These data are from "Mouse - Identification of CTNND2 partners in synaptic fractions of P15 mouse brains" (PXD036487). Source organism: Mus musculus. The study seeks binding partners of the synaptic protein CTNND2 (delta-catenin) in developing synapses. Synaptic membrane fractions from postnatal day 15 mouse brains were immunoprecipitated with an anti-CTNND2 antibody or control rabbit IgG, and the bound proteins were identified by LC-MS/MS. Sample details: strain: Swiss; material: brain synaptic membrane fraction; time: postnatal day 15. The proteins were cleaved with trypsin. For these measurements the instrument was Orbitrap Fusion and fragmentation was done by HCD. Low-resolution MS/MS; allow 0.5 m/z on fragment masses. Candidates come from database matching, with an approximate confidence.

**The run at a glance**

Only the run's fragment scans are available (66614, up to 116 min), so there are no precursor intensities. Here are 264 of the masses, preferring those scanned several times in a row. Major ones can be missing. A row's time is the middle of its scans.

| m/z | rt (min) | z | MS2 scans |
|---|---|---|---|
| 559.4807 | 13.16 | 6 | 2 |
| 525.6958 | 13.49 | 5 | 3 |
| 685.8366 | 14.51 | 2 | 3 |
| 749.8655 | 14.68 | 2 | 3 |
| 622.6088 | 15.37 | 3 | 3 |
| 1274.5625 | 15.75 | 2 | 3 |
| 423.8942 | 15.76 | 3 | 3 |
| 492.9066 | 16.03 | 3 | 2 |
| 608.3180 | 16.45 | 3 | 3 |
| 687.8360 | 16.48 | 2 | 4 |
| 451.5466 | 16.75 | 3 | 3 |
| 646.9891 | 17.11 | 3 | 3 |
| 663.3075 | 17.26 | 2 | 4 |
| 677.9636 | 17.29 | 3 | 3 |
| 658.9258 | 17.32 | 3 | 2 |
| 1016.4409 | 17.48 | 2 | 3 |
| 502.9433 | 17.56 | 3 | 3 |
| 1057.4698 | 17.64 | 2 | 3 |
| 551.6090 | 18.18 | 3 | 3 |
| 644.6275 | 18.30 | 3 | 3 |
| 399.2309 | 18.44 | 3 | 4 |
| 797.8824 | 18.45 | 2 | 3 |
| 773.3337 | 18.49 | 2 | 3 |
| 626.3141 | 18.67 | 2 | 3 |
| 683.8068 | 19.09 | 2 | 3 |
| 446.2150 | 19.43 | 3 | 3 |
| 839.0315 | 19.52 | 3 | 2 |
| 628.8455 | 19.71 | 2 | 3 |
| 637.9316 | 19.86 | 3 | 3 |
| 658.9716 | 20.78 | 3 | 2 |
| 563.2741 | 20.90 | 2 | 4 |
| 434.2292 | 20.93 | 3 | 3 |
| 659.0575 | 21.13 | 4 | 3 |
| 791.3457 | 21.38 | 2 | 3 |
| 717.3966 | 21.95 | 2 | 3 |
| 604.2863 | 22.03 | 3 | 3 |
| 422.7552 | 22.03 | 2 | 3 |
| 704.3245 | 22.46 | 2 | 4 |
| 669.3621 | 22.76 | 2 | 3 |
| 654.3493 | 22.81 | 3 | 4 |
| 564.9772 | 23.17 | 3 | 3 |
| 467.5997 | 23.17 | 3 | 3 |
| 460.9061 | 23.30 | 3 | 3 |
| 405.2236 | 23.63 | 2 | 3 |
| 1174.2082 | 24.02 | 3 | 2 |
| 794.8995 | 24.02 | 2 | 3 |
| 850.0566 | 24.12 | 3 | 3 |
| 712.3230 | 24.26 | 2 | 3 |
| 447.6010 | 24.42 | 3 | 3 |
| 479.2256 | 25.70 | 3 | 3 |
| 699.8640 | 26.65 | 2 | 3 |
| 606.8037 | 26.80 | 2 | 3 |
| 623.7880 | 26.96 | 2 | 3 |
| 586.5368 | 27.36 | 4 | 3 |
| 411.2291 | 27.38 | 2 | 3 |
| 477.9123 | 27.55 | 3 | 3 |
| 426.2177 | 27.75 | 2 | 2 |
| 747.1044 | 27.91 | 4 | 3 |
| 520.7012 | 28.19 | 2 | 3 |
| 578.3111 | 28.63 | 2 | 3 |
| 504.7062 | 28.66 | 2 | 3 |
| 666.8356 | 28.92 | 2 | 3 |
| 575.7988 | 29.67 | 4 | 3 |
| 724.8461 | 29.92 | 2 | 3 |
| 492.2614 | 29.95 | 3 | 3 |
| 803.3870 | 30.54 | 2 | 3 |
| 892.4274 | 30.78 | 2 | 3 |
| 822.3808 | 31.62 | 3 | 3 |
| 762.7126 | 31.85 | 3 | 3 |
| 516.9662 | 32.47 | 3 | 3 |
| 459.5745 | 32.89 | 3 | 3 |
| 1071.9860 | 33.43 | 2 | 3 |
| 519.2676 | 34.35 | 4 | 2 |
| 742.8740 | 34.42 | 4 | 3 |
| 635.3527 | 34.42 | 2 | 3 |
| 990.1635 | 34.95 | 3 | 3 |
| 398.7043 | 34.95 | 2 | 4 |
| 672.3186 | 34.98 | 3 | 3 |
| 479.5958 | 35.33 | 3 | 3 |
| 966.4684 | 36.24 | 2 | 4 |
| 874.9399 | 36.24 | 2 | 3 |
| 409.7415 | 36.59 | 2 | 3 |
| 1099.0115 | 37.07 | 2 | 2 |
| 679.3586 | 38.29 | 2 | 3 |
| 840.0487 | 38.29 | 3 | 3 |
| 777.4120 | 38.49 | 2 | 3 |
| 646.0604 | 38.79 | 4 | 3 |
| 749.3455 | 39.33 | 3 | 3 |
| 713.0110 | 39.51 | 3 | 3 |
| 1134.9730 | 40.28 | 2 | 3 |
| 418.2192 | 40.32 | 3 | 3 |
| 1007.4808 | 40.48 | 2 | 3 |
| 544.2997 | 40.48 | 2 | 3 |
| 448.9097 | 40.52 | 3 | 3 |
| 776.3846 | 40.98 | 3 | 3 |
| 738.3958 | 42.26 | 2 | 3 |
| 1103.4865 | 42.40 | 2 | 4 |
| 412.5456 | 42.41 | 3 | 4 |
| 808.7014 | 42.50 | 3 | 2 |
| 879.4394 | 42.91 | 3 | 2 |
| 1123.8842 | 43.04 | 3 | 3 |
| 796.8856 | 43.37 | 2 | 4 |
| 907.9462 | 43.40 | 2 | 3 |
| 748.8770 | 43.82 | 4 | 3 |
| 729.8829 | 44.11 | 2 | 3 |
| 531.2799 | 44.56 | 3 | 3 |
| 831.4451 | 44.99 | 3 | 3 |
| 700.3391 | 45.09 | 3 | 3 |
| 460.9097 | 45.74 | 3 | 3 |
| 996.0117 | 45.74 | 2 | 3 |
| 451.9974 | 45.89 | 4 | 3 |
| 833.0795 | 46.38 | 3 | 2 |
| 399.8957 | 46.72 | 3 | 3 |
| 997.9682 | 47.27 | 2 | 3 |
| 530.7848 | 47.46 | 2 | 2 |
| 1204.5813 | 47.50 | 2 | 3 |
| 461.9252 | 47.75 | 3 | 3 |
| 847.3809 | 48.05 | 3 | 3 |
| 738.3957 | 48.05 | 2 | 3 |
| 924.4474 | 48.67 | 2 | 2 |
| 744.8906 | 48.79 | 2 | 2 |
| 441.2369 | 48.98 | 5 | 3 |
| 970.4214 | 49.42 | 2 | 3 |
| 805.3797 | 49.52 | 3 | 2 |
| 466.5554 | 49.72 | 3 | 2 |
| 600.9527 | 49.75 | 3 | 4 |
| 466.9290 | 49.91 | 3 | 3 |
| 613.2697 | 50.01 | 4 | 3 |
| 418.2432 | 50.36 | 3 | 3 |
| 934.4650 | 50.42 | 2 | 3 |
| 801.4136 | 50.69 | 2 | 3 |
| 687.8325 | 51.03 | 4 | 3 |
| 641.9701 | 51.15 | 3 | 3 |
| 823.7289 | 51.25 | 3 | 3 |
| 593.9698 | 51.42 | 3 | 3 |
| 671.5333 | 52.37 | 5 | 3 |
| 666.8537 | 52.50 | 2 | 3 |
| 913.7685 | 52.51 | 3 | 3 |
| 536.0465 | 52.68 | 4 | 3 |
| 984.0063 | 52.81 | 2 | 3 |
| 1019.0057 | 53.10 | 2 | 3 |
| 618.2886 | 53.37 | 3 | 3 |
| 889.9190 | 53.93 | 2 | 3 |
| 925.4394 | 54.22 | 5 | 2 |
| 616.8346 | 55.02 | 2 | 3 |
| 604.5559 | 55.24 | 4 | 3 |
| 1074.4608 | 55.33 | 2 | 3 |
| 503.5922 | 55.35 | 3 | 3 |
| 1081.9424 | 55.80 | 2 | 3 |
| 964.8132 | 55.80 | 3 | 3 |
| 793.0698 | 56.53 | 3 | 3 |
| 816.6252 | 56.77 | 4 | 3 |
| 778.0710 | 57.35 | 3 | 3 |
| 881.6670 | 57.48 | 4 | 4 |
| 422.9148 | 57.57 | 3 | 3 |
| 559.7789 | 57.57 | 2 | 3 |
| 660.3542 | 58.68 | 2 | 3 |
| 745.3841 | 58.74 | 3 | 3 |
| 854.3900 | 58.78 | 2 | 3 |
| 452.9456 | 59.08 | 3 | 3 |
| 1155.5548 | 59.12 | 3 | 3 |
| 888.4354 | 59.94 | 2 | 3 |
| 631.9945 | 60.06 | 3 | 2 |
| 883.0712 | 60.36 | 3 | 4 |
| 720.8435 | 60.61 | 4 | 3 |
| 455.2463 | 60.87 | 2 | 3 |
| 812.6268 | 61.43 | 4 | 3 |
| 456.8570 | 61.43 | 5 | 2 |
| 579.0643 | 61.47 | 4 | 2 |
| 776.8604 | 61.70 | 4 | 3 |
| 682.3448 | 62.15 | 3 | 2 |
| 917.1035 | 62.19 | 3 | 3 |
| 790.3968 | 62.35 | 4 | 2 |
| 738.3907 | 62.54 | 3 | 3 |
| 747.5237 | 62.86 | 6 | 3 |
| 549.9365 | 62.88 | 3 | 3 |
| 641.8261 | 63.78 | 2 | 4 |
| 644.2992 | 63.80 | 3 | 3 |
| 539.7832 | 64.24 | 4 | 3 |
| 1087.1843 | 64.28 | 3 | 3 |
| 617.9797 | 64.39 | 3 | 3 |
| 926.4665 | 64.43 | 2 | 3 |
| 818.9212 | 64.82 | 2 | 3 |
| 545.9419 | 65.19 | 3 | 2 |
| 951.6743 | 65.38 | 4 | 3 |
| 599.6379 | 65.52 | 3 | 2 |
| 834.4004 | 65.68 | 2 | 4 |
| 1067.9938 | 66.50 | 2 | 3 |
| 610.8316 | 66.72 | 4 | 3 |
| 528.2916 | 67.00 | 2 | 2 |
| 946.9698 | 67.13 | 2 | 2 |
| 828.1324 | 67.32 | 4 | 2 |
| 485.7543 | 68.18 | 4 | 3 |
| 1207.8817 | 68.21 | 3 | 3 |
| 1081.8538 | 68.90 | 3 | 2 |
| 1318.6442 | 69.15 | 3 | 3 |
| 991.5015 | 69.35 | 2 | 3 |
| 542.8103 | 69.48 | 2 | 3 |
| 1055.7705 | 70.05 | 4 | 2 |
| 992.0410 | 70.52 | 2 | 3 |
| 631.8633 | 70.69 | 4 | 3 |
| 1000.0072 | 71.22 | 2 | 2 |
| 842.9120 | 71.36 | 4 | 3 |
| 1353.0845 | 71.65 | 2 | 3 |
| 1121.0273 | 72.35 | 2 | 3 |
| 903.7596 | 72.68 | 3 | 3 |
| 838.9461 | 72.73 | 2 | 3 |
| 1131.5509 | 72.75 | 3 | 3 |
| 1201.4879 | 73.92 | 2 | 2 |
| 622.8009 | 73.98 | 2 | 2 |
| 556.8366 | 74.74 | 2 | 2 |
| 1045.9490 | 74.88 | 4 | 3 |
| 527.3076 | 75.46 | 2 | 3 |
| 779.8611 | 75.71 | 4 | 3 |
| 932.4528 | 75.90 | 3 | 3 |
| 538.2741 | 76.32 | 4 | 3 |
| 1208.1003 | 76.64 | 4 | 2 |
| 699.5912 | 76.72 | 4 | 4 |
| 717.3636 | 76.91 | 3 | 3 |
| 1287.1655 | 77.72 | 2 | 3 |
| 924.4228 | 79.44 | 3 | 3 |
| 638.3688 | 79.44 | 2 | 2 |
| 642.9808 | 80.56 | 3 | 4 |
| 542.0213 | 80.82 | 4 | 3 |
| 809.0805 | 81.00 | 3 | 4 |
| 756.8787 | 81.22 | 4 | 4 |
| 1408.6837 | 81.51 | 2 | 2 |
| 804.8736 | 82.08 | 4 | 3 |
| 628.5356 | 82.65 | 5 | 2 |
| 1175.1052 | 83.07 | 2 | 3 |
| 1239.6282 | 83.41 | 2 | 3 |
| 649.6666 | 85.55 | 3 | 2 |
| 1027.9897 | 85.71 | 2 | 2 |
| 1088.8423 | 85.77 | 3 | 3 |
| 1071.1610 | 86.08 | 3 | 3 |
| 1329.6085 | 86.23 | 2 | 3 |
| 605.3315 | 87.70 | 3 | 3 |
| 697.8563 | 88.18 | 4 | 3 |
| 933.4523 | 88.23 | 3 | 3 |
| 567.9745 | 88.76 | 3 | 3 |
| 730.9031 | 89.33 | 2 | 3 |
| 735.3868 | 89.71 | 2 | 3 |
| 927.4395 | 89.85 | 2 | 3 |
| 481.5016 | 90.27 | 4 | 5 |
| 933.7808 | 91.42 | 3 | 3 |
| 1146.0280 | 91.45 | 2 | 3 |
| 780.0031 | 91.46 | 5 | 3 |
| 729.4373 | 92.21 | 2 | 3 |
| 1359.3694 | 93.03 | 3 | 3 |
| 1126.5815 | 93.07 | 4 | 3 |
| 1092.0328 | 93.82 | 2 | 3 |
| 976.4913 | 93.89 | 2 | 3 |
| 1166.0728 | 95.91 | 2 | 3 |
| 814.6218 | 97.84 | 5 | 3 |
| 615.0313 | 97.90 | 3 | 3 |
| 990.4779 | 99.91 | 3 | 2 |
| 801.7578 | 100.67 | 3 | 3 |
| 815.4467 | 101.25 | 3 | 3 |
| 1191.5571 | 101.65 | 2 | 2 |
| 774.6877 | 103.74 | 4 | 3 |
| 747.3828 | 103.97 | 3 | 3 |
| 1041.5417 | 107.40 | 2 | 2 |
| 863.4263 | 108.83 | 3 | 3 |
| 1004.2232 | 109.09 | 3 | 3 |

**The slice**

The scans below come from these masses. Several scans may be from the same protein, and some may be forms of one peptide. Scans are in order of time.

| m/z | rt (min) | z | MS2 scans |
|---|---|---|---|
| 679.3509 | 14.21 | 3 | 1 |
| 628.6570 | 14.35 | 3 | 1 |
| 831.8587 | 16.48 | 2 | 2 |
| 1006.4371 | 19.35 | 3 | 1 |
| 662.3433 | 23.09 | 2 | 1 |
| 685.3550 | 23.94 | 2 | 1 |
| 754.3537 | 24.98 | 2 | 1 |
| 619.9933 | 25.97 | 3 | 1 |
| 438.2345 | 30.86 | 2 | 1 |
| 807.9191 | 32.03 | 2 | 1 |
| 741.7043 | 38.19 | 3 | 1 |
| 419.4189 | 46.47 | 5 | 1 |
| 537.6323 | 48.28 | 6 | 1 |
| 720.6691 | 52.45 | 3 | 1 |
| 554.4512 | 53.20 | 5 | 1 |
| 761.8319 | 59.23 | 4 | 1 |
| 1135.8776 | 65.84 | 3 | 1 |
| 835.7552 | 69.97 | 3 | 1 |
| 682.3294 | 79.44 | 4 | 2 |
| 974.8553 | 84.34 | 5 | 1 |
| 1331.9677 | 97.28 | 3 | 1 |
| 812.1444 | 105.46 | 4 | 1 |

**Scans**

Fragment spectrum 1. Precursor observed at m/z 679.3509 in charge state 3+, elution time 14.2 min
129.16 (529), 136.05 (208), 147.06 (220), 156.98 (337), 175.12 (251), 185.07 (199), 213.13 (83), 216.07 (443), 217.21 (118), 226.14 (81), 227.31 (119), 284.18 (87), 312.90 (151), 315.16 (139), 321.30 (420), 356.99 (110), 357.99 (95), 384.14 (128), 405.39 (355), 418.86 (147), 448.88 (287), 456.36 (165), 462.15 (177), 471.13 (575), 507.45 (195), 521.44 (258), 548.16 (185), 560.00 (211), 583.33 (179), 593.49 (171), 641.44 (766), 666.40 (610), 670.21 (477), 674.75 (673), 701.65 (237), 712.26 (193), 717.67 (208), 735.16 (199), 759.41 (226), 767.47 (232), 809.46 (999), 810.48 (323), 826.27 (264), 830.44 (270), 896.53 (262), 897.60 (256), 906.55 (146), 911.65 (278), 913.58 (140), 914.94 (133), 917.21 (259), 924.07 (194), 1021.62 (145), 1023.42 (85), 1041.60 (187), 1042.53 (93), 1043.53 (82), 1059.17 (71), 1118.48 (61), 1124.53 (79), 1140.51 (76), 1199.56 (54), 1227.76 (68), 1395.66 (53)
Interpreted peaks: 147.06 is y1, 641.44 is y6, 321.30 is y6^2, 712.26 is y7, 356.99 is y7^2, 809.46 is y8, 405.39 is y8^2, 896.53 is y9, 448.88 is y9^2, 1124.53 is y11, 216.07 is b2, 315.16 is b3, 1041.60 is b10, 521.44 is b10^2, 1140.51 is b11, 1227.76 is b12, 1395.66 is b14, 129.16 is y1-H2O, 1199.56 is a12, 810.48 is y8 iso1, 1042.53 is b10 iso1
Best candidate: SQVKEGEGPEVSPAPSPGRK
Reliability: 90%
Protein: G protein-regulated inducer of neurite outgrowth 3 (Gprin3, Q8BWS5)

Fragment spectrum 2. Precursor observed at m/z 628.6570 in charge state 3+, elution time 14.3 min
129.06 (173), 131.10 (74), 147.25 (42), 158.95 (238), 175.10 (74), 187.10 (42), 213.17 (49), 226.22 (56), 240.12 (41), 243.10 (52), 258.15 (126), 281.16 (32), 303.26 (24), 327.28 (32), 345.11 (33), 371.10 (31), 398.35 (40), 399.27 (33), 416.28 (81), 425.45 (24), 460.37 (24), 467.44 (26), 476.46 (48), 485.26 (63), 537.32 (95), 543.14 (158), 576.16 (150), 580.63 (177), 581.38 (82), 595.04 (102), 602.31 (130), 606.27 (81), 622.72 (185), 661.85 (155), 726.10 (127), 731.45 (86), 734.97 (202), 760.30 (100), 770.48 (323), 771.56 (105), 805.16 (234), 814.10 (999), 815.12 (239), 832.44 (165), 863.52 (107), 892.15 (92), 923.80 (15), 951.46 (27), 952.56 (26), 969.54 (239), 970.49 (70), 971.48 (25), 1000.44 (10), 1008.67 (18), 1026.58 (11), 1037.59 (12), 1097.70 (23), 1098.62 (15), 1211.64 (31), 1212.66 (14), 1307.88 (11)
Interpreted peaks: 175.10 is y1, 303.26 is y2, 416.28 is y3, 602.31 is y5, 731.45 is y6, 832.44 is y7, 969.54 is y8, 485.26 is y8^2, 1097.70 is y9, 1211.64 is y10, 606.27 is y10^2, 770.48 is y13^2, 814.10 is y14^2, 543.14 is y14^3, 863.52 is y15^2, 576.16 is y15^3, 892.15 is y16^2, 595.04 is y16^3, 158.95 is b2, 258.15 is b3, 345.11 is b4, 951.46 is y8-H2O, 240.12 is b3-H2O, 327.28 is b4-H2O, 131.10 is a2, 726.10 is y12-H2O^2 or b14-H2O^2, 734.97 is b14^2 or y12^2, 622.72 is parent-H2O^3, 970.49 is y8 iso1, 1098.62 is y9 iso1, 1212.66 is y10 iso1
Best candidate: TGVSAEQNKHTESVLQR
Reliability: 99%
Protein: Putative ribosome-binding factor A, mitochondrial (Rbfa, Q6P3B9)

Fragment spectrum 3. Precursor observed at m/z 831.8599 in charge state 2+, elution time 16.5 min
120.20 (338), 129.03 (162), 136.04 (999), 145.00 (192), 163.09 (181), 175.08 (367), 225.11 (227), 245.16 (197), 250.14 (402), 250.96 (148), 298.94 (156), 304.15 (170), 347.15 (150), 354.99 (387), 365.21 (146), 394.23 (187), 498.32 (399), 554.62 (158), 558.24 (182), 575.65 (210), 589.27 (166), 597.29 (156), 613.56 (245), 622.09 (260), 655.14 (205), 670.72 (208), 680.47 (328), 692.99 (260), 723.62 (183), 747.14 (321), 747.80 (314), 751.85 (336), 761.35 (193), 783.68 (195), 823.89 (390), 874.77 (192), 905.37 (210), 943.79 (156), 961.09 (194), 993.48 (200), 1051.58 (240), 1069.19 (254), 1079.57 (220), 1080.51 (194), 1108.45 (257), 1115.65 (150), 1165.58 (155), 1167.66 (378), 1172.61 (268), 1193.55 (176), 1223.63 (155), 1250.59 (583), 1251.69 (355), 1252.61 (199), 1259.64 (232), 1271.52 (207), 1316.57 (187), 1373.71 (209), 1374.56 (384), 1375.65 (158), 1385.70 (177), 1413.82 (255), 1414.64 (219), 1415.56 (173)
Interpreted peaks: 163.09 is y2, 250.14 is y3, 1115.65 is y13, 558.24 is y13^2, 1172.61 is y14, 1259.64 is y15, 1316.57 is y16, 1373.71 is y17, 347.15 is b4, 761.35 is b9, 905.37 is b11, 1079.57 is b13, 1193.55 is b15, 1250.59 is b16, 1413.82 is b17, 120.20 is F immonium, 136.04 is Y immonium, 1251.69 is b16 iso1, 1414.64 is b17 iso1
Best candidate: AAFGGSGGRGSSSGGGYSSG
Reliability: 99%
Protein: Keratin, type II cytoskeletal 2 epidermal (KRT2, P35908, Homo sapiens) (or a close relative), a common contaminant

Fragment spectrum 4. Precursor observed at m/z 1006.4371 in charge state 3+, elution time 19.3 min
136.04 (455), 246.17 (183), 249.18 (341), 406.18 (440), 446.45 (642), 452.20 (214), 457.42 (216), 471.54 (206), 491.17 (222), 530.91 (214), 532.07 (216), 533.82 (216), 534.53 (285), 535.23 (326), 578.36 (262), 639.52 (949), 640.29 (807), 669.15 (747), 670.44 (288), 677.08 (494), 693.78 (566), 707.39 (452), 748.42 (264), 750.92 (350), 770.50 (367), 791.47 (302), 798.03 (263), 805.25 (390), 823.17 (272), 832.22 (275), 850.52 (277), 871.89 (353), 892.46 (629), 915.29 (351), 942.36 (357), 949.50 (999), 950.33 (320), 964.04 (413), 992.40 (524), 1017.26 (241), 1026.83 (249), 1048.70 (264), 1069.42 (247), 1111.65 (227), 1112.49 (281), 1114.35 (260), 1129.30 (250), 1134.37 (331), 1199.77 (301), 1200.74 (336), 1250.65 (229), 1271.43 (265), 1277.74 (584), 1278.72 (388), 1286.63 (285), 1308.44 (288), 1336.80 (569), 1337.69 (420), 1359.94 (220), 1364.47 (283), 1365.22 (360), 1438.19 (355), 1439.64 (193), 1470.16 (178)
Interpreted peaks: 406.18 is y4, 748.42 is y7, 805.25 is y8, 892.46 is y9, 949.50 is y10, 1112.49 is y11, 1199.77 is y12, 1286.63 is y13, 1129.30 is y25^2, 1364.47 is y31^2, 1438.19 is y32^2, 491.17 is b6, 246.17 is b6^2, 992.40 is b12, 1250.65 is b16, 707.39 is b17^2, 750.92 is b18^2, 823.17 is b20^2, 136.04 is Y immonium, 950.33 is y10 iso1
Best candidate: AAFGGSGGRGSSSGGGYSSGSSSYGSGGR(cit)QSGSR
Reliability: 99%
Protein: Keratin, type II cytoskeletal 2 epidermal (KRT2, P35908, Homo sapiens) (or a close relative), a common contaminant

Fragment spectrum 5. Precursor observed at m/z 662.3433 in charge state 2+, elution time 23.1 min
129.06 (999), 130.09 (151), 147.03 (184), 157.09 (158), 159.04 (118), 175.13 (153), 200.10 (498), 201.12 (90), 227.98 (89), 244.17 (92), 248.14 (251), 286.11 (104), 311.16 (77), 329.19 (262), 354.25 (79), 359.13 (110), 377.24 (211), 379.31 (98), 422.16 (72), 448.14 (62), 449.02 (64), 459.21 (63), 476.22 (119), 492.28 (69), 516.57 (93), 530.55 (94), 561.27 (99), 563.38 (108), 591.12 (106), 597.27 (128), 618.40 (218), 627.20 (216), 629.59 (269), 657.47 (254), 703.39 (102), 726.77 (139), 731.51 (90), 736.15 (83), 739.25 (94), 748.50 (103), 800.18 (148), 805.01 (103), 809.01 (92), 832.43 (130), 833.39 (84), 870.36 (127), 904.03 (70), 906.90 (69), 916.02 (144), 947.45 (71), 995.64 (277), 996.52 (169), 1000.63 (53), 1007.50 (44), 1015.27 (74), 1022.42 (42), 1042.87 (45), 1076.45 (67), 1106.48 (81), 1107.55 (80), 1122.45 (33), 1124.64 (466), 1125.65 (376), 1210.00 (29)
Interpreted peaks: 147.03 is y1, 248.14 is y2, 377.24 is y3, 476.22 is y4, 703.39 is y6, 832.43 is y7, 995.64 is y8, 1124.64 is y9, 200.10 is b2, 329.19 is b3, 492.28 is b4, 947.45 is b8, 1076.45 is b9, 129.06 is y1-H2O, 459.21 is y4-NH3, 1106.48 is y9-H2O, 311.16 is b3-H2O, 359.13 is y3-H2O or b6-H2O^2, 833.39 is y7 iso1, 996.52 is y8 iso1, 1125.65 is y9 iso1
Best candidate: AKEYENLVETK
Reliability: 99%
Protein: S phase cyclin A-associated protein in the ER (Scaper, F8VQ70)

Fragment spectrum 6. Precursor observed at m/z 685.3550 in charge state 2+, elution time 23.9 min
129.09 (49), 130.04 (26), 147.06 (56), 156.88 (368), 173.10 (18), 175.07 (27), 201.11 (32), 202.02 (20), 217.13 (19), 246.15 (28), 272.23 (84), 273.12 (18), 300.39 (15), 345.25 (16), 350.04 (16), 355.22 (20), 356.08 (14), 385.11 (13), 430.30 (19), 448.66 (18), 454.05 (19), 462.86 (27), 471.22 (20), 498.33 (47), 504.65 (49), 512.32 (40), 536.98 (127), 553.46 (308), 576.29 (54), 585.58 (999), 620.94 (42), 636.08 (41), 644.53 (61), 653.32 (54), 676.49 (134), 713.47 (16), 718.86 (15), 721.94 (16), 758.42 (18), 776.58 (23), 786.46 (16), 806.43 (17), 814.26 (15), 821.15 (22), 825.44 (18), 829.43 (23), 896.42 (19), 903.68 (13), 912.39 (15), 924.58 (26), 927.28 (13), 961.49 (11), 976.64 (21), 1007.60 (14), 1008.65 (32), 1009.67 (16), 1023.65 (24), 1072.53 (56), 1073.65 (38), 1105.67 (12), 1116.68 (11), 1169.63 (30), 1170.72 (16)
Interpreted peaks: none
Best candidate: no confident match

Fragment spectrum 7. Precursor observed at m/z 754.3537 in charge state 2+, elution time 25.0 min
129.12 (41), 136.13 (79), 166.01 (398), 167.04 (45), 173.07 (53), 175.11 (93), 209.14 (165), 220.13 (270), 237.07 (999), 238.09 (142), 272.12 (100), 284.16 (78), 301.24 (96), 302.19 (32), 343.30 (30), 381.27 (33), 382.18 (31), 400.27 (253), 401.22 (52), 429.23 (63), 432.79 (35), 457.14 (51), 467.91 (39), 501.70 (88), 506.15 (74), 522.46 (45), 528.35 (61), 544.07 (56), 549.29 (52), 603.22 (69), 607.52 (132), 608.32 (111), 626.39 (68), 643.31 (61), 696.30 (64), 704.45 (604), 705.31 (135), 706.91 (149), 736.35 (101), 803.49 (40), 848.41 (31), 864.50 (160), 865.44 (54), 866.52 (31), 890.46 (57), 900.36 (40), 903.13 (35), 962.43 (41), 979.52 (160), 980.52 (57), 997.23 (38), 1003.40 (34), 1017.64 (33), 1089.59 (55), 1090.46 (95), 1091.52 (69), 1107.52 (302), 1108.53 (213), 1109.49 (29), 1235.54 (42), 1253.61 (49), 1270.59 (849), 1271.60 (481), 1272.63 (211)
Interpreted peaks: 175.11 is y1, 272.12 is y2, 506.15 is y4, 607.52 is y5, 736.35 is y6, 864.50 is y7, 432.79 is y7^2, 979.52 is y8, 1107.52 is y9, 1270.59 is y10, 704.45 is y11^2, 237.07 is b2, 400.27 is b3, 528.35 is b4, 643.31 is b5, 900.36 is b7, 1235.54 is b10, 962.43 is y8-NH3, 1089.59 is y9-H2O, 1090.46 is y9-NH3, 1253.61 is y10-NH3, 220.13 is b2-NH3, 626.39 is b5-NH3, 209.14 is a2, 136.13 is Y immonium, 865.44 is y7 iso1, 980.52 is y8 iso1, 1091.52 is y9-NH3 iso1, 1108.53 is y9 iso1, 1271.60 is y10 iso1
Best candidate: VHYQDQETSFPR selected as M+1
Reliability: 99%
Protein: Diacylglycerol kinase iota (Dgki, D3YWQ0)

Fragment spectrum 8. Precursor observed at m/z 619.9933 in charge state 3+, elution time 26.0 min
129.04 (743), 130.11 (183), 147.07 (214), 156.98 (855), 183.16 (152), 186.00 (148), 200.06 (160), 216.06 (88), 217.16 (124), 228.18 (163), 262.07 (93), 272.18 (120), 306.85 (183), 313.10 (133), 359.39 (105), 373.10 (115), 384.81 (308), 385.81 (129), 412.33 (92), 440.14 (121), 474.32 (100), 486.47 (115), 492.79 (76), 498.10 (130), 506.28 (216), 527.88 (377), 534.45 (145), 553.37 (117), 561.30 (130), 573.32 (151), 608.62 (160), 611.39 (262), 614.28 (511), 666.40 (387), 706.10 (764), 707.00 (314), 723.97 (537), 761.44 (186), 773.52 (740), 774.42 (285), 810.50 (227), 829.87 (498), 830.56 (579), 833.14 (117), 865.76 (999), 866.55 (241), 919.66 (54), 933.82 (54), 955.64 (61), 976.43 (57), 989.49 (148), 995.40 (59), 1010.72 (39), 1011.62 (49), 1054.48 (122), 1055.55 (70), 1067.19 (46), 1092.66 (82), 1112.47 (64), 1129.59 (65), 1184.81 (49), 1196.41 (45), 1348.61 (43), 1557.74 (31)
Interpreted peaks: 359.39 is y5^2, 573.32 is y9^2, 666.40 is y11^2, 723.97 is y12^2, 773.52 is y13^2, 829.87 is y14^2, 865.76 is y15^2, 200.06 is b2, 313.10 is b3, 412.33 is b4, 183.16 is b2-NH3, 995.40 is b10-NH3, 156.98 is b3^2 or y1-H2O
Best candidate: KAIVDSVAVEEQERER
Reliability: 99%
Protein: Protein EFR3 homolog B (Efr3b, Q6ZQ18)

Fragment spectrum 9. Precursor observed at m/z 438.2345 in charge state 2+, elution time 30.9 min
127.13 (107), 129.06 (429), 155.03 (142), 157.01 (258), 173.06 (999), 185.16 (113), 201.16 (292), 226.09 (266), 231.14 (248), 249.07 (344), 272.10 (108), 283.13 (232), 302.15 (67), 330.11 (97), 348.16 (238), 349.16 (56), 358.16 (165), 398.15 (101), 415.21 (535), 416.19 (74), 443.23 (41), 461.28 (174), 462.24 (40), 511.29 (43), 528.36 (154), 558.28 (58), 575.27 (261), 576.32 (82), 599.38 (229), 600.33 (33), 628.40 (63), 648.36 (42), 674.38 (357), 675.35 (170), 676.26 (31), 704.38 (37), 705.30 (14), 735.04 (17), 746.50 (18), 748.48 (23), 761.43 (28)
Interpreted peaks: 358.16 is y3, 415.21 is y4, 528.36 is y5, 599.38 is y6, 746.50 is y7, 348.16 is b3, 461.28 is b4, 398.15 is y4-NH3, 511.29 is y5-NH3, 330.11 is b3-H2O, 443.23 is b4-H2O, 249.07 is a2, 416.19 is y4 iso1, 462.24 is b4 iso1, 600.33 is y6 iso1
Best candidate: EFALGPKN
Reliability: 99%
Protein: Zinc finger and BTB domain-containing protein 3 (Zbtb3, Q91X45)

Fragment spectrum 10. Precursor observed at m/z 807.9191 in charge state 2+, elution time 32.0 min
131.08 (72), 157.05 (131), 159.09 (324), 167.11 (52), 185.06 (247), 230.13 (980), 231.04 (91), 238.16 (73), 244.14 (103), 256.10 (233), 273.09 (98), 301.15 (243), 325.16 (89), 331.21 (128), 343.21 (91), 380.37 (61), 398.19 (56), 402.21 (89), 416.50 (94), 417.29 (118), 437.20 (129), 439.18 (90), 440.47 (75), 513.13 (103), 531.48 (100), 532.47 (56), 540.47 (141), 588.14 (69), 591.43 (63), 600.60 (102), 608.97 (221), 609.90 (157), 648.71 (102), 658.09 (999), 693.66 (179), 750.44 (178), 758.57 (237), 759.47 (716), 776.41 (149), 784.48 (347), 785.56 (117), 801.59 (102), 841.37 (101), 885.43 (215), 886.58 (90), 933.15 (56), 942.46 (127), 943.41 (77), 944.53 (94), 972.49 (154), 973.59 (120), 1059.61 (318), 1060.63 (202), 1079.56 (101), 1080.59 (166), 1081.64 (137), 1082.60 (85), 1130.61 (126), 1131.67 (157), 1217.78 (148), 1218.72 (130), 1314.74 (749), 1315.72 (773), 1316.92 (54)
Interpreted peaks: 244.14 is y2, 331.21 is y3, 402.21 is y4, 784.48 is y8, 885.43 is y9, 972.49 is y10, 1059.61 is y11, 1130.61 is y12, 1217.78 is y13, 1314.74 is y14, 658.09 is y14^2, 693.66 is y15^2, 159.09 is b2, 230.13 is b3, 301.15 is b4, 398.19 is b5, 380.37 is b5-H2O, 131.08 is a2, 273.09 is a4, 785.56 is y8 iso1, 886.58 is y9 iso1, 973.59 is y10 iso1, 1060.63 is y11 iso1, 1218.72 is y13 iso1, 1315.72 is y14 iso1
Best candidate: SAAAPSASSTPTAIASPK
Reliability: 99%
Protein: Gamma-aminobutyric acid receptor subunit alpha-3 (Gabra3, P26049)

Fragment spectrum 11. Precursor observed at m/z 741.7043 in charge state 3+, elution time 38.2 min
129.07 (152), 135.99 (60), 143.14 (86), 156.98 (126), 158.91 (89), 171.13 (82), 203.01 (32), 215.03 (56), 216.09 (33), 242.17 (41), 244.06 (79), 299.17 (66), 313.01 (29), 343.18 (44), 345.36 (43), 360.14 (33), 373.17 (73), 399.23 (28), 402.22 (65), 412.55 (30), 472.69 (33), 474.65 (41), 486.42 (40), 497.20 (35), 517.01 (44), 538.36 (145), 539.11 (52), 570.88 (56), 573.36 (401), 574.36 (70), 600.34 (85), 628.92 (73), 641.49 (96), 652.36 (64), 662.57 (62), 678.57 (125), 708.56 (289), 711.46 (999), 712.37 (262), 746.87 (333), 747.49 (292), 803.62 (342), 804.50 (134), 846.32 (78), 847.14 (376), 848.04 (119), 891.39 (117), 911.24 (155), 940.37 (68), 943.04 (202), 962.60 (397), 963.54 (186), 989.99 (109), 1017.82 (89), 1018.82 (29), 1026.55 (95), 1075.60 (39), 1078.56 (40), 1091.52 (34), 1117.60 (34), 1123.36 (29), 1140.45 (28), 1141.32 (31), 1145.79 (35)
Interpreted peaks: 373.17 is y3, 1140.45 is y10, 711.46 is y13^2, 746.87 is y14^2, 803.62 is y15^2, 847.14 is y16^2, 911.24 is y17^2, 962.60 is y18^2, 1026.55 is y19^2, 171.13 is b2, 299.17 is b3, 402.22 is b4, 156.98 is y1-H2O, 652.36 is y6-H2O, 600.34 is b6-NH3, 143.14 is a2
Best candidate: GLQCQSLAPPSGREQAPEPTR selected as M+1
Reliability: 99%
Protein: Putative ribosome-binding factor A, mitochondrial (Rbfa, Q6P3B9)

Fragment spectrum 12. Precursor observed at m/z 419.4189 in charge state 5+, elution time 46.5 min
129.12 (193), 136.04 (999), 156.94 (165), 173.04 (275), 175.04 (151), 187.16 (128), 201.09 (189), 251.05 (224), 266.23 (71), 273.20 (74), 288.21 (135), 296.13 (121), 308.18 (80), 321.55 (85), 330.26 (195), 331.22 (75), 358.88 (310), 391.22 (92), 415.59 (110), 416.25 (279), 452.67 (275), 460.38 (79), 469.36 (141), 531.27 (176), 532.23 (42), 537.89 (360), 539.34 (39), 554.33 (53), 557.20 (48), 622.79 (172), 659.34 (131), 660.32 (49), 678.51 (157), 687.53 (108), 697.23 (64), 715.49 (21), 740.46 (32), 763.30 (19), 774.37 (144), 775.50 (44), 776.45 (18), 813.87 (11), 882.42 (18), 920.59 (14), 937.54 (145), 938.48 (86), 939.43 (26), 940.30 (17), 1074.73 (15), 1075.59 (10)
Interpreted peaks: 175.04 is y1, 288.21 is y2, 416.25 is y3, 531.27 is y4, 266.23 is y4^2, 659.34 is y5, 330.26 is y5^2, 774.37 is y6, 937.54 is y7, 469.36 is y7^2, 537.89 is y8^2, 358.88 is y8^3, 622.79 is y10^2, 687.53 is y11^2, 201.09 is b2, 557.20 is b5, 678.51 is y11-H2O^2, 296.13 is b3-H2O, 539.34 is b5-H2O, 173.04 is a2, 136.04 is Y immonium, 532.23 is y4 iso1, 775.50 is y6 iso1, 938.48 is y7 iso1
Best candidate: ISLQDYEGLHYDKDKLR
Reliability: 99%
Protein: Diacylglycerol kinase iota (Dgki, D3YWQ0)

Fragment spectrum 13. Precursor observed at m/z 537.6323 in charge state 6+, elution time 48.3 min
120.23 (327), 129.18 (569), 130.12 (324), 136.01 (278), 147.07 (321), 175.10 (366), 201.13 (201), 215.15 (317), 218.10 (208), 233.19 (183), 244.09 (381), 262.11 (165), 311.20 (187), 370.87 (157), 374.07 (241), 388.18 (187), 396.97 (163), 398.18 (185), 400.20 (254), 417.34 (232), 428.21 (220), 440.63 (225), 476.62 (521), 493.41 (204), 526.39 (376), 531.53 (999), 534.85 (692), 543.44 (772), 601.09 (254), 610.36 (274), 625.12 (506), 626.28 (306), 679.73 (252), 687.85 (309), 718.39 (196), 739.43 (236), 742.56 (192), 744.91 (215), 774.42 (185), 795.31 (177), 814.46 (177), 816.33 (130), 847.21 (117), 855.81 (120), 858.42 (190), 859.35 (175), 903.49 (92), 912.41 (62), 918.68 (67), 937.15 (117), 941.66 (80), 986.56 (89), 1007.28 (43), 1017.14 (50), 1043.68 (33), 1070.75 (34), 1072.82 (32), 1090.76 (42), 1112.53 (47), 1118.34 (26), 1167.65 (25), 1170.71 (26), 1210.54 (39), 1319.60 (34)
Interpreted peaks: none
Best candidate: unidentified

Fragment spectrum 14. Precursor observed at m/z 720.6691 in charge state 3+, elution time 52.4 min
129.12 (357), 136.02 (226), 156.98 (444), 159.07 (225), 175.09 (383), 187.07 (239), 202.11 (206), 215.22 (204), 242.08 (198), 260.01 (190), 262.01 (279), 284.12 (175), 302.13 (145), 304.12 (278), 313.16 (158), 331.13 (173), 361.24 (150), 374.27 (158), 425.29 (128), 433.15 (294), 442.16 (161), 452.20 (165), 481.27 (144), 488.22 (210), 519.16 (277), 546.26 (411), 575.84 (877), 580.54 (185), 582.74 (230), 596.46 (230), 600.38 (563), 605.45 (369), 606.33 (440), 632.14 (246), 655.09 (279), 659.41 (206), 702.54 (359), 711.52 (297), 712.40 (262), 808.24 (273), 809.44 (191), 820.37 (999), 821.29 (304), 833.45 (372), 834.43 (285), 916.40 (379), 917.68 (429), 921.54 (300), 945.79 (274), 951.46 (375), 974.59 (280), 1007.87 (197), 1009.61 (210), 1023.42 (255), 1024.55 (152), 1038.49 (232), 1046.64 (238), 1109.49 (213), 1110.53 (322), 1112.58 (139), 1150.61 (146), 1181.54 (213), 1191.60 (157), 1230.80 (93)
Interpreted peaks: 175.09 is y1, 262.01 is y2, 519.16 is y4, 606.33 is y5, 361.24 is y6^2, 820.37 is y7, 951.46 is y8, 1038.49 is y9, 202.11 is b3, 808.24 is b8, 921.54 is b9, 605.45 is b12^2, 156.98 is y1-H2O, 1191.60 is b12-H2O, 596.46 is b12-H2O^2, 711.52 is b14-H2O^2, 821.29 is y7 iso1
Best candidate: GSGNHLLELSNSMVDSQESR
Reliability: 99%
Protein: G protein-regulated inducer of neurite outgrowth 3 (Gprin3, Q8BWS5)

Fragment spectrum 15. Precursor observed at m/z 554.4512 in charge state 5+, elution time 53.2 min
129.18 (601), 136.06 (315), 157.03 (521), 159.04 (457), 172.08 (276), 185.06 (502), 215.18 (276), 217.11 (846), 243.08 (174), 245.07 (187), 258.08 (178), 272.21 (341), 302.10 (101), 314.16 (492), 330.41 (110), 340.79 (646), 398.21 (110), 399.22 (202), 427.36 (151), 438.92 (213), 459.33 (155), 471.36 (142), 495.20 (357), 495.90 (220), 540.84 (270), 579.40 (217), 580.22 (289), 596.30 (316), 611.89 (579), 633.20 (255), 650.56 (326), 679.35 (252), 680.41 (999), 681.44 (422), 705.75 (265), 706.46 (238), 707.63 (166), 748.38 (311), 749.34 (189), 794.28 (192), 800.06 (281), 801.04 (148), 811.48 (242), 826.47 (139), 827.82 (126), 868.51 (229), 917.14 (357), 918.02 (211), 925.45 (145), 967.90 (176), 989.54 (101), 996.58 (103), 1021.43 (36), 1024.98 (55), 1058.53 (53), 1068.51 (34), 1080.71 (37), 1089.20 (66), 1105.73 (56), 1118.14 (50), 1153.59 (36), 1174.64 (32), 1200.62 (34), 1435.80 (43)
Interpreted peaks: 399.22 is y3, 633.20 is y5, 748.38 is y6, 438.92 is y7^2, 989.54 is y8, 495.20 is y8^2, 596.30 is y10^2, 1435.80 is y12, 800.06 is y13^2, 868.51 is y14^2, 579.40 is y14^3, 917.14 is y15^2, 611.89 is y15^3, 967.90 is y16^2, 1118.14 is y19^2, 245.07 is b2, 1068.51 is b19^2, 157.03 is y1-H2O, 1174.64 is y10-NH3, 1080.71 is y18-H2O^2, 314.16 is b3-H2O, 217.11 is a2, 136.06 is Y immonium, 749.34 is y6 iso1
Best candidate: MLSDSGMITPHYEDSDLKDFSHSR
Reliability: 99%
Protein: Diacylglycerol kinase iota (Dgki, D3YWQ0)

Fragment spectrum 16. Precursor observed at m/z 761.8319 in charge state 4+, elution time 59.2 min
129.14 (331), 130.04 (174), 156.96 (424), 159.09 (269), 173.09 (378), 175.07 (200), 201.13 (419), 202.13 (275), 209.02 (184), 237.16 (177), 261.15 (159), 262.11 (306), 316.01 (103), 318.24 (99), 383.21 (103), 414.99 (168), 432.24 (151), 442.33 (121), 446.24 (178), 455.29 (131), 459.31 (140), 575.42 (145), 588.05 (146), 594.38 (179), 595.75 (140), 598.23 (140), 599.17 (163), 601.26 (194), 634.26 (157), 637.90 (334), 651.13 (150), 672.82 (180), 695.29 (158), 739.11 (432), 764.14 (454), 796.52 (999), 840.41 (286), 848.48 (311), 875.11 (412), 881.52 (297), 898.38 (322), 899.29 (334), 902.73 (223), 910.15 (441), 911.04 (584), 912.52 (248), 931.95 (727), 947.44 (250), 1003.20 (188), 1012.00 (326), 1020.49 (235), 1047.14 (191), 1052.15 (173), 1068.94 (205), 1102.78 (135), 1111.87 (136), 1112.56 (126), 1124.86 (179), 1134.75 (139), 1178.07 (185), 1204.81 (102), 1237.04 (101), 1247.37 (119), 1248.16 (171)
Interpreted peaks: 175.07 is y1, 383.21 is y3, 594.38 is y10^2, 637.90 is y11^2, 739.11 is y13^2, 796.52 is y14^2, 910.15 is y16^2, 1068.94 is y19^2, 1111.87 is y20^2, 432.24 is b5-H2O, 156.96 is y2^2 or y1-H2O, 159.09 is W immonium
Best candidate: SGMSSWWSSDDNLDSDSTYRTPSVAHR
Reliability: 90%
Protein: Disks large-associated protein 2 (Dlgap2, Q8BJ42)

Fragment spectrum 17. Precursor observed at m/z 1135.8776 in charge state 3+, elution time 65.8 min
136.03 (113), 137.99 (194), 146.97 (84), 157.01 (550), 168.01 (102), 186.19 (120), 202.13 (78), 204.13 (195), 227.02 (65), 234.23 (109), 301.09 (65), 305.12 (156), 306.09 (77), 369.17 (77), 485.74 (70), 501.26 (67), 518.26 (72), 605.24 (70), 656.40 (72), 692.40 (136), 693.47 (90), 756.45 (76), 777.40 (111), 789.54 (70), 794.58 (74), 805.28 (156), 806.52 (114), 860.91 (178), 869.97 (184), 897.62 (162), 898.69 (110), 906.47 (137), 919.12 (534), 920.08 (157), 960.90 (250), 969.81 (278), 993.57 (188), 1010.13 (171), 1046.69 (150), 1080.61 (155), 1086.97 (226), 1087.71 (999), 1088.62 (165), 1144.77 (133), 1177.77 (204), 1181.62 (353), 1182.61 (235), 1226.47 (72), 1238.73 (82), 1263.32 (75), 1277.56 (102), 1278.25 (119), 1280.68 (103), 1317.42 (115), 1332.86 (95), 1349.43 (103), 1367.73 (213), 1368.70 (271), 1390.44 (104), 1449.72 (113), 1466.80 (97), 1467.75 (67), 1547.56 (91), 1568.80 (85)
Interpreted peaks: 234.23 is y2, 305.12 is y3, 518.26 is y5, 605.24 is y6, 692.40 is y7, 906.47 is y9, 993.57 is y10, 1080.61 is y11, 1181.62 is y12, 1280.68 is y13, 1367.73 is y14, 1466.80 is y15, 919.12 is b17^2, 501.26 is y5-NH3, 756.45 is b7-H2O, 1010.13 is b19-H2O^2, 960.90 is b18-NH3^2 or b18-H2O^2, 969.81 is b18^2 or y20-NH3^2, 1449.72 is b13 or y15-NH3, 1182.61 is y12 iso1, 1467.75 is y15 iso1
Best candidate: LLEGEECRM(ox)SGDLSSNVTVSVTSSTISSNVASK selected as M+2
Reliability: 75%
Also possible: LLEGEECRM(ox)SGDLSSN(deam)VTVSVTSSTISSNVASK selected as M+1 (prob. 20%)
The extra dalton could be deamidation or an isotope peak.
Protein: Keratin, type II cytoskeletal 2 epidermal (KRT2, P35908, Homo sapiens) (or a close relative), a common contaminant

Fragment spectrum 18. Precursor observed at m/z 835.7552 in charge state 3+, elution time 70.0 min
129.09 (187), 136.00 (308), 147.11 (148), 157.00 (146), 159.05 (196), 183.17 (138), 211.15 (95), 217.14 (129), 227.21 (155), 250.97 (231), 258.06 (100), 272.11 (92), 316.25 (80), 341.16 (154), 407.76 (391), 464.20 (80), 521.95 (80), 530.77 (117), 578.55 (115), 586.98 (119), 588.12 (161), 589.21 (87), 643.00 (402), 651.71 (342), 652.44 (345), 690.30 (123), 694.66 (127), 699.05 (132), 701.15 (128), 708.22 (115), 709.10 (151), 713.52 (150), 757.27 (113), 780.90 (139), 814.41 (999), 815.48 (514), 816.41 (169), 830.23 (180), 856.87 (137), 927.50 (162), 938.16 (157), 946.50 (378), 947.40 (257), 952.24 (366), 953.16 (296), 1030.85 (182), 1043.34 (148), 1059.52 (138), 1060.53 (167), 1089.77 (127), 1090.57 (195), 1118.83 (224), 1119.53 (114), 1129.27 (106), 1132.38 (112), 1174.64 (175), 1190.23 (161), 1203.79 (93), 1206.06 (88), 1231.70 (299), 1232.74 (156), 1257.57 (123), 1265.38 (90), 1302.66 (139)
Interpreted peaks: 814.41 is y7, 407.76 is y7^2, 927.50 is y8, 464.20 is y8^2, 1090.57 is y9, 1203.79 is y10, 938.16 is y16^2, 1132.38 is y20^2, 316.25 is b6^2, 1060.53 is b10, 530.77 is b10^2, 1302.66 is b12, 651.71 is b12^2, 708.22 is b13^2, 521.95 is b10-H2O^2, 643.00 is b12-H2O^2, 780.90 is b14-H2O^2, 136.00 is Y immonium, 815.48 is y7 iso1
Best candidate: QNSATERADSIEIYIPEAQTRL
Reliability: 90%
Protein: Disks large-associated protein 2 (Dlgap2, Q8BJ42)

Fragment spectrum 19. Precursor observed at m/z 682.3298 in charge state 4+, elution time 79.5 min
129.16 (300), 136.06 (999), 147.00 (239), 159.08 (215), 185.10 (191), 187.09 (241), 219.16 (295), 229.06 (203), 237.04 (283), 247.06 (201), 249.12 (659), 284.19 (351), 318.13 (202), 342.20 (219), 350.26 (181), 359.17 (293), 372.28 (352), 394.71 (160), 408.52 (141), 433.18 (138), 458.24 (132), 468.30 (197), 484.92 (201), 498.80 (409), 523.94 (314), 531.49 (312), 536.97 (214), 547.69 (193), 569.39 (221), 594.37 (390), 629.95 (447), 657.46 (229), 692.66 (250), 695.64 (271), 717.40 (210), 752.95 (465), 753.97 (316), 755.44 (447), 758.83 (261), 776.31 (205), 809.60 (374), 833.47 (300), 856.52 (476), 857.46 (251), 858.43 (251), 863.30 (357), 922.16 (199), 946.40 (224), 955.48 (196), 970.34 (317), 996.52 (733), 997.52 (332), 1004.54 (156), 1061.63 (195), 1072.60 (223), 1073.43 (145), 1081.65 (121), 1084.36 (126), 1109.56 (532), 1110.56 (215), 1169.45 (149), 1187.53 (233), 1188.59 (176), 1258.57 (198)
Interpreted peaks: 147.00 is y1, 284.19 is y2, 468.30 is y4, 569.39 is y5, 755.44 is y7, 856.52 is y8, 1072.60 is y10, 536.97 is y10^2, 1187.53 is y11, 594.37 is y11^2, 1258.57 is y12, 629.95 is y12^2, 695.64 is y13^2, 752.95 is y14^2, 809.60 is y15^2, 996.52 is b9, 498.80 is b9^2, 1109.56 is b10, 129.16 is y1-H2O, 372.28 is b3-H2O, 249.12 is a2, 136.06 is Y immonium, 857.46 is y8 iso1, 997.52 is b9 iso1, 1073.43 is y10 iso1, 1110.56 is b10 iso1, 1188.59 is y11 iso1
Best candidate: YILDHGPAELLDMADSETGETALHK
Reliability: 99%
Protein: Diacylglycerol kinase iota (Dgki, D3YWQ0)

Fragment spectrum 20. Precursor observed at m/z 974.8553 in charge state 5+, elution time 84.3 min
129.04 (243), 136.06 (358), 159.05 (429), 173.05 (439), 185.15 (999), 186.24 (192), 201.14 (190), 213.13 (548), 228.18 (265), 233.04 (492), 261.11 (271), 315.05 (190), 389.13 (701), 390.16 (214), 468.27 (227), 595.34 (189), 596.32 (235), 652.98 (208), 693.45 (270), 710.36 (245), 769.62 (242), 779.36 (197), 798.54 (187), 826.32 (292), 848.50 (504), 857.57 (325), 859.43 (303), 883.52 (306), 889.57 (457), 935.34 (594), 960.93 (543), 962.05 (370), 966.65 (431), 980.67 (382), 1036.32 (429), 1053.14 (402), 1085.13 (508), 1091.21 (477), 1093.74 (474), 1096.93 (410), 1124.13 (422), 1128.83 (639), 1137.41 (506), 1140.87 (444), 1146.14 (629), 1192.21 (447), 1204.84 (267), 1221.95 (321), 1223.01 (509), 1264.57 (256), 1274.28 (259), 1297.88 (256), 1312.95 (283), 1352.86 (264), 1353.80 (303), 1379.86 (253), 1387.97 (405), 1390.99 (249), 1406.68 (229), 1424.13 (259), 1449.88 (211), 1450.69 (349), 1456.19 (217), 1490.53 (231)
Interpreted peaks: none
Best candidate: no confident match

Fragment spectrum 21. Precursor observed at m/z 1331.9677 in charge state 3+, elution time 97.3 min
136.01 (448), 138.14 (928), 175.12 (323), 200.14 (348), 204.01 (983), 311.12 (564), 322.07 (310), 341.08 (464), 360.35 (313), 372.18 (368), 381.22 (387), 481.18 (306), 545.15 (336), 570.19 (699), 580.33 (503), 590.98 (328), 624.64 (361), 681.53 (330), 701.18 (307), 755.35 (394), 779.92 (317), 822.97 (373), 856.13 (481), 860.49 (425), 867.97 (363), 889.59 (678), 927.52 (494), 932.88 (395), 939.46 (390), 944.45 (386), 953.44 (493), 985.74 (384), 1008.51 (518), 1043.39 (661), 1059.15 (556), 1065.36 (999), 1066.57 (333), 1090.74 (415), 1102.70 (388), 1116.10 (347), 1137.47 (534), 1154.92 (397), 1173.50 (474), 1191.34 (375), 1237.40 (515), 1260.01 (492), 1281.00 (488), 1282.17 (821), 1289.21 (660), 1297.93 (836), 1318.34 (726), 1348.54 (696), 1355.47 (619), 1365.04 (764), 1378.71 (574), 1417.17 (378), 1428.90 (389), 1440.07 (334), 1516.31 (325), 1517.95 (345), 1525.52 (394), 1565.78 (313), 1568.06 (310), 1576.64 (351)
Interpreted peaks: none
Best candidate: none found

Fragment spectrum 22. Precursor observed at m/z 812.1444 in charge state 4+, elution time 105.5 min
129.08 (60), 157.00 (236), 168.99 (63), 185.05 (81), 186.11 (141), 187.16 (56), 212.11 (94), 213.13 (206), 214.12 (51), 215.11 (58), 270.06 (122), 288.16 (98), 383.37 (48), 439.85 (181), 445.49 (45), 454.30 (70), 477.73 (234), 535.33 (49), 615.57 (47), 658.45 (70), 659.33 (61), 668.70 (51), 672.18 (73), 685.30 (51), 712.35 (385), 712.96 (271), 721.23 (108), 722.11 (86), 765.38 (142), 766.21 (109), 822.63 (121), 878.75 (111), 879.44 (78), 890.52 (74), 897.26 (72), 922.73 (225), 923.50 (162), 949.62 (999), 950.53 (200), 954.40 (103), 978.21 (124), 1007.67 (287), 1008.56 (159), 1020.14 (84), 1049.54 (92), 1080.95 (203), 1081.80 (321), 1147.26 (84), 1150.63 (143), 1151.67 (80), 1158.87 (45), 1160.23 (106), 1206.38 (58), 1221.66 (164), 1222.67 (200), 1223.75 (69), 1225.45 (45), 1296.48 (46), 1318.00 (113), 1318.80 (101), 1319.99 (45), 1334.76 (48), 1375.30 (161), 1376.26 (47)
Interpreted peaks: 765.38 is y6, 383.37 is y6^2, 439.85 is y7^2, 822.63 is y13^2, 922.73 is y15^2, 615.57 is y15^3, 1007.67 is y17^2, 672.18 is y17^3, 1080.95 is y18^2, 721.23 is y18^3, 186.11 is b2, 129.08 is y1-H2O, 168.99 is b2-NH3, 685.30 is a7, 878.75 is y7 or y14^2
Best candidate: ANPDPN(deam)CCLGVFGLSLYTTERDLREVFSK
Reliability: 25%
Also possible: ANPDPNCCLGVFGLSLYTTER(cit)DLREVFSK (prob. 10%)
The fragments leave the site open.
Protein: Transformer-2 protein homolog beta (Tra2b, P62996), if the peptide is right

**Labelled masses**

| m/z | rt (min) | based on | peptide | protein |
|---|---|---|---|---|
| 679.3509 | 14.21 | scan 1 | SQVKEGEGPEVSPAPSPGRK | Gprin3 |
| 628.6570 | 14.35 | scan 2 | TGVSAEQNKHTESVLQR | Rbfa |
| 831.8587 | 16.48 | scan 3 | AAFGGSGGRGSSSGGGYSSG | KRT2 of Homo sapiens (or a close relative), a contaminant |
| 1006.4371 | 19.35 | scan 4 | AAFGGSGGRGSSSGGGYSSGSSSYGSGGR(cit)QSGSR | KRT2 of Homo sapiens (or a close relative), a contaminant |
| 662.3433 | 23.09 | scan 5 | AKEYENLVETK | Scaper |
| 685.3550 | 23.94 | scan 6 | unlabelled | - |
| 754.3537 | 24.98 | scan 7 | VHYQDQETSFPR selected as M+1 | Dgki |
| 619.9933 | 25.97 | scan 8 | KAIVDSVAVEEQERER | Efr3b |
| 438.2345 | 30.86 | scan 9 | EFALGPKN | Zbtb3 |
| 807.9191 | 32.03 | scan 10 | SAAAPSASSTPTAIASPK | Gabra3 |
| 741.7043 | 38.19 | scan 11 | GLQCQSLAPPSGREQAPEPTR selected as M+1 | Rbfa |
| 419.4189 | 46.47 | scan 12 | ISLQDYEGLHYDKDKLR | Dgki |
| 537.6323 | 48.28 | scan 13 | unlabelled | - |
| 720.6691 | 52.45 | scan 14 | GSGNHLLELSNSMVDSQESR | Gprin3 |
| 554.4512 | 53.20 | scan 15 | MLSDSGMITPHYEDSDLKDFSHSR | Dgki |
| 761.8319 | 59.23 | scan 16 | SGMSSWWSSDDNLDSDSTYRTPSVAHR | Dlgap2 |
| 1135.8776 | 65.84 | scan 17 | LLEGEECRM(ox)SGDLSSNVTVSVTSSTISSNVASK selected as M+2 (uncertain) | KRT2 of Homo sapiens (or a close relative), a contaminant |
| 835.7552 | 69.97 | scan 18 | QNSATERADSIEIYIPEAQTRL | Dlgap2 |
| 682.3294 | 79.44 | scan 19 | YILDHGPAELLDMADSETGETALHK | Dgki |
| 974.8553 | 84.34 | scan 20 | unlabelled | - |
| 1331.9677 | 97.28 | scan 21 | unlabelled | - |
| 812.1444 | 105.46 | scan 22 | ANPDPN(deam)CCLGVFGLSLYTTERDLREVFSK (only a guess) | Tra2b, if the peptide is right |

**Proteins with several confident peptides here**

- Scans 1 and 14: 2 peptides of G protein-regulated inducer of neurite outgrowth 3 (Gprin3, Q8BWS5). These scans cover residues 358-377 and 557-576 of its 763 residues.
- Scans 2 and 11: 2 peptides of Putative ribosome-binding factor A, mitochondrial (Rbfa, Q6P3B9). These scans cover residues 144-160 and 258-278 of its 350 residues.
- Scans 3, 4 and 17: 3 peptides of Keratin, type II cytoskeletal 2 epidermal (KRT2, P35908, Homo sapiens), a common contaminant. These scans cover residues 483-549 of its 639 residues.
- Scans 7, 12, 15 and 19: 4 peptides of Diacylglycerol kinase iota (Dgki, D3YWQ0). These scans cover residues 726-742, 783-794, 879-902 and 962-986 of its 1050 residues.
- Scans 16 and 18: 2 peptides of Disks large-associated protein 2 (Dlgap2, Q8BJ42). These scans cover residues 294-320 and 1038-1059 of its 1059 residues.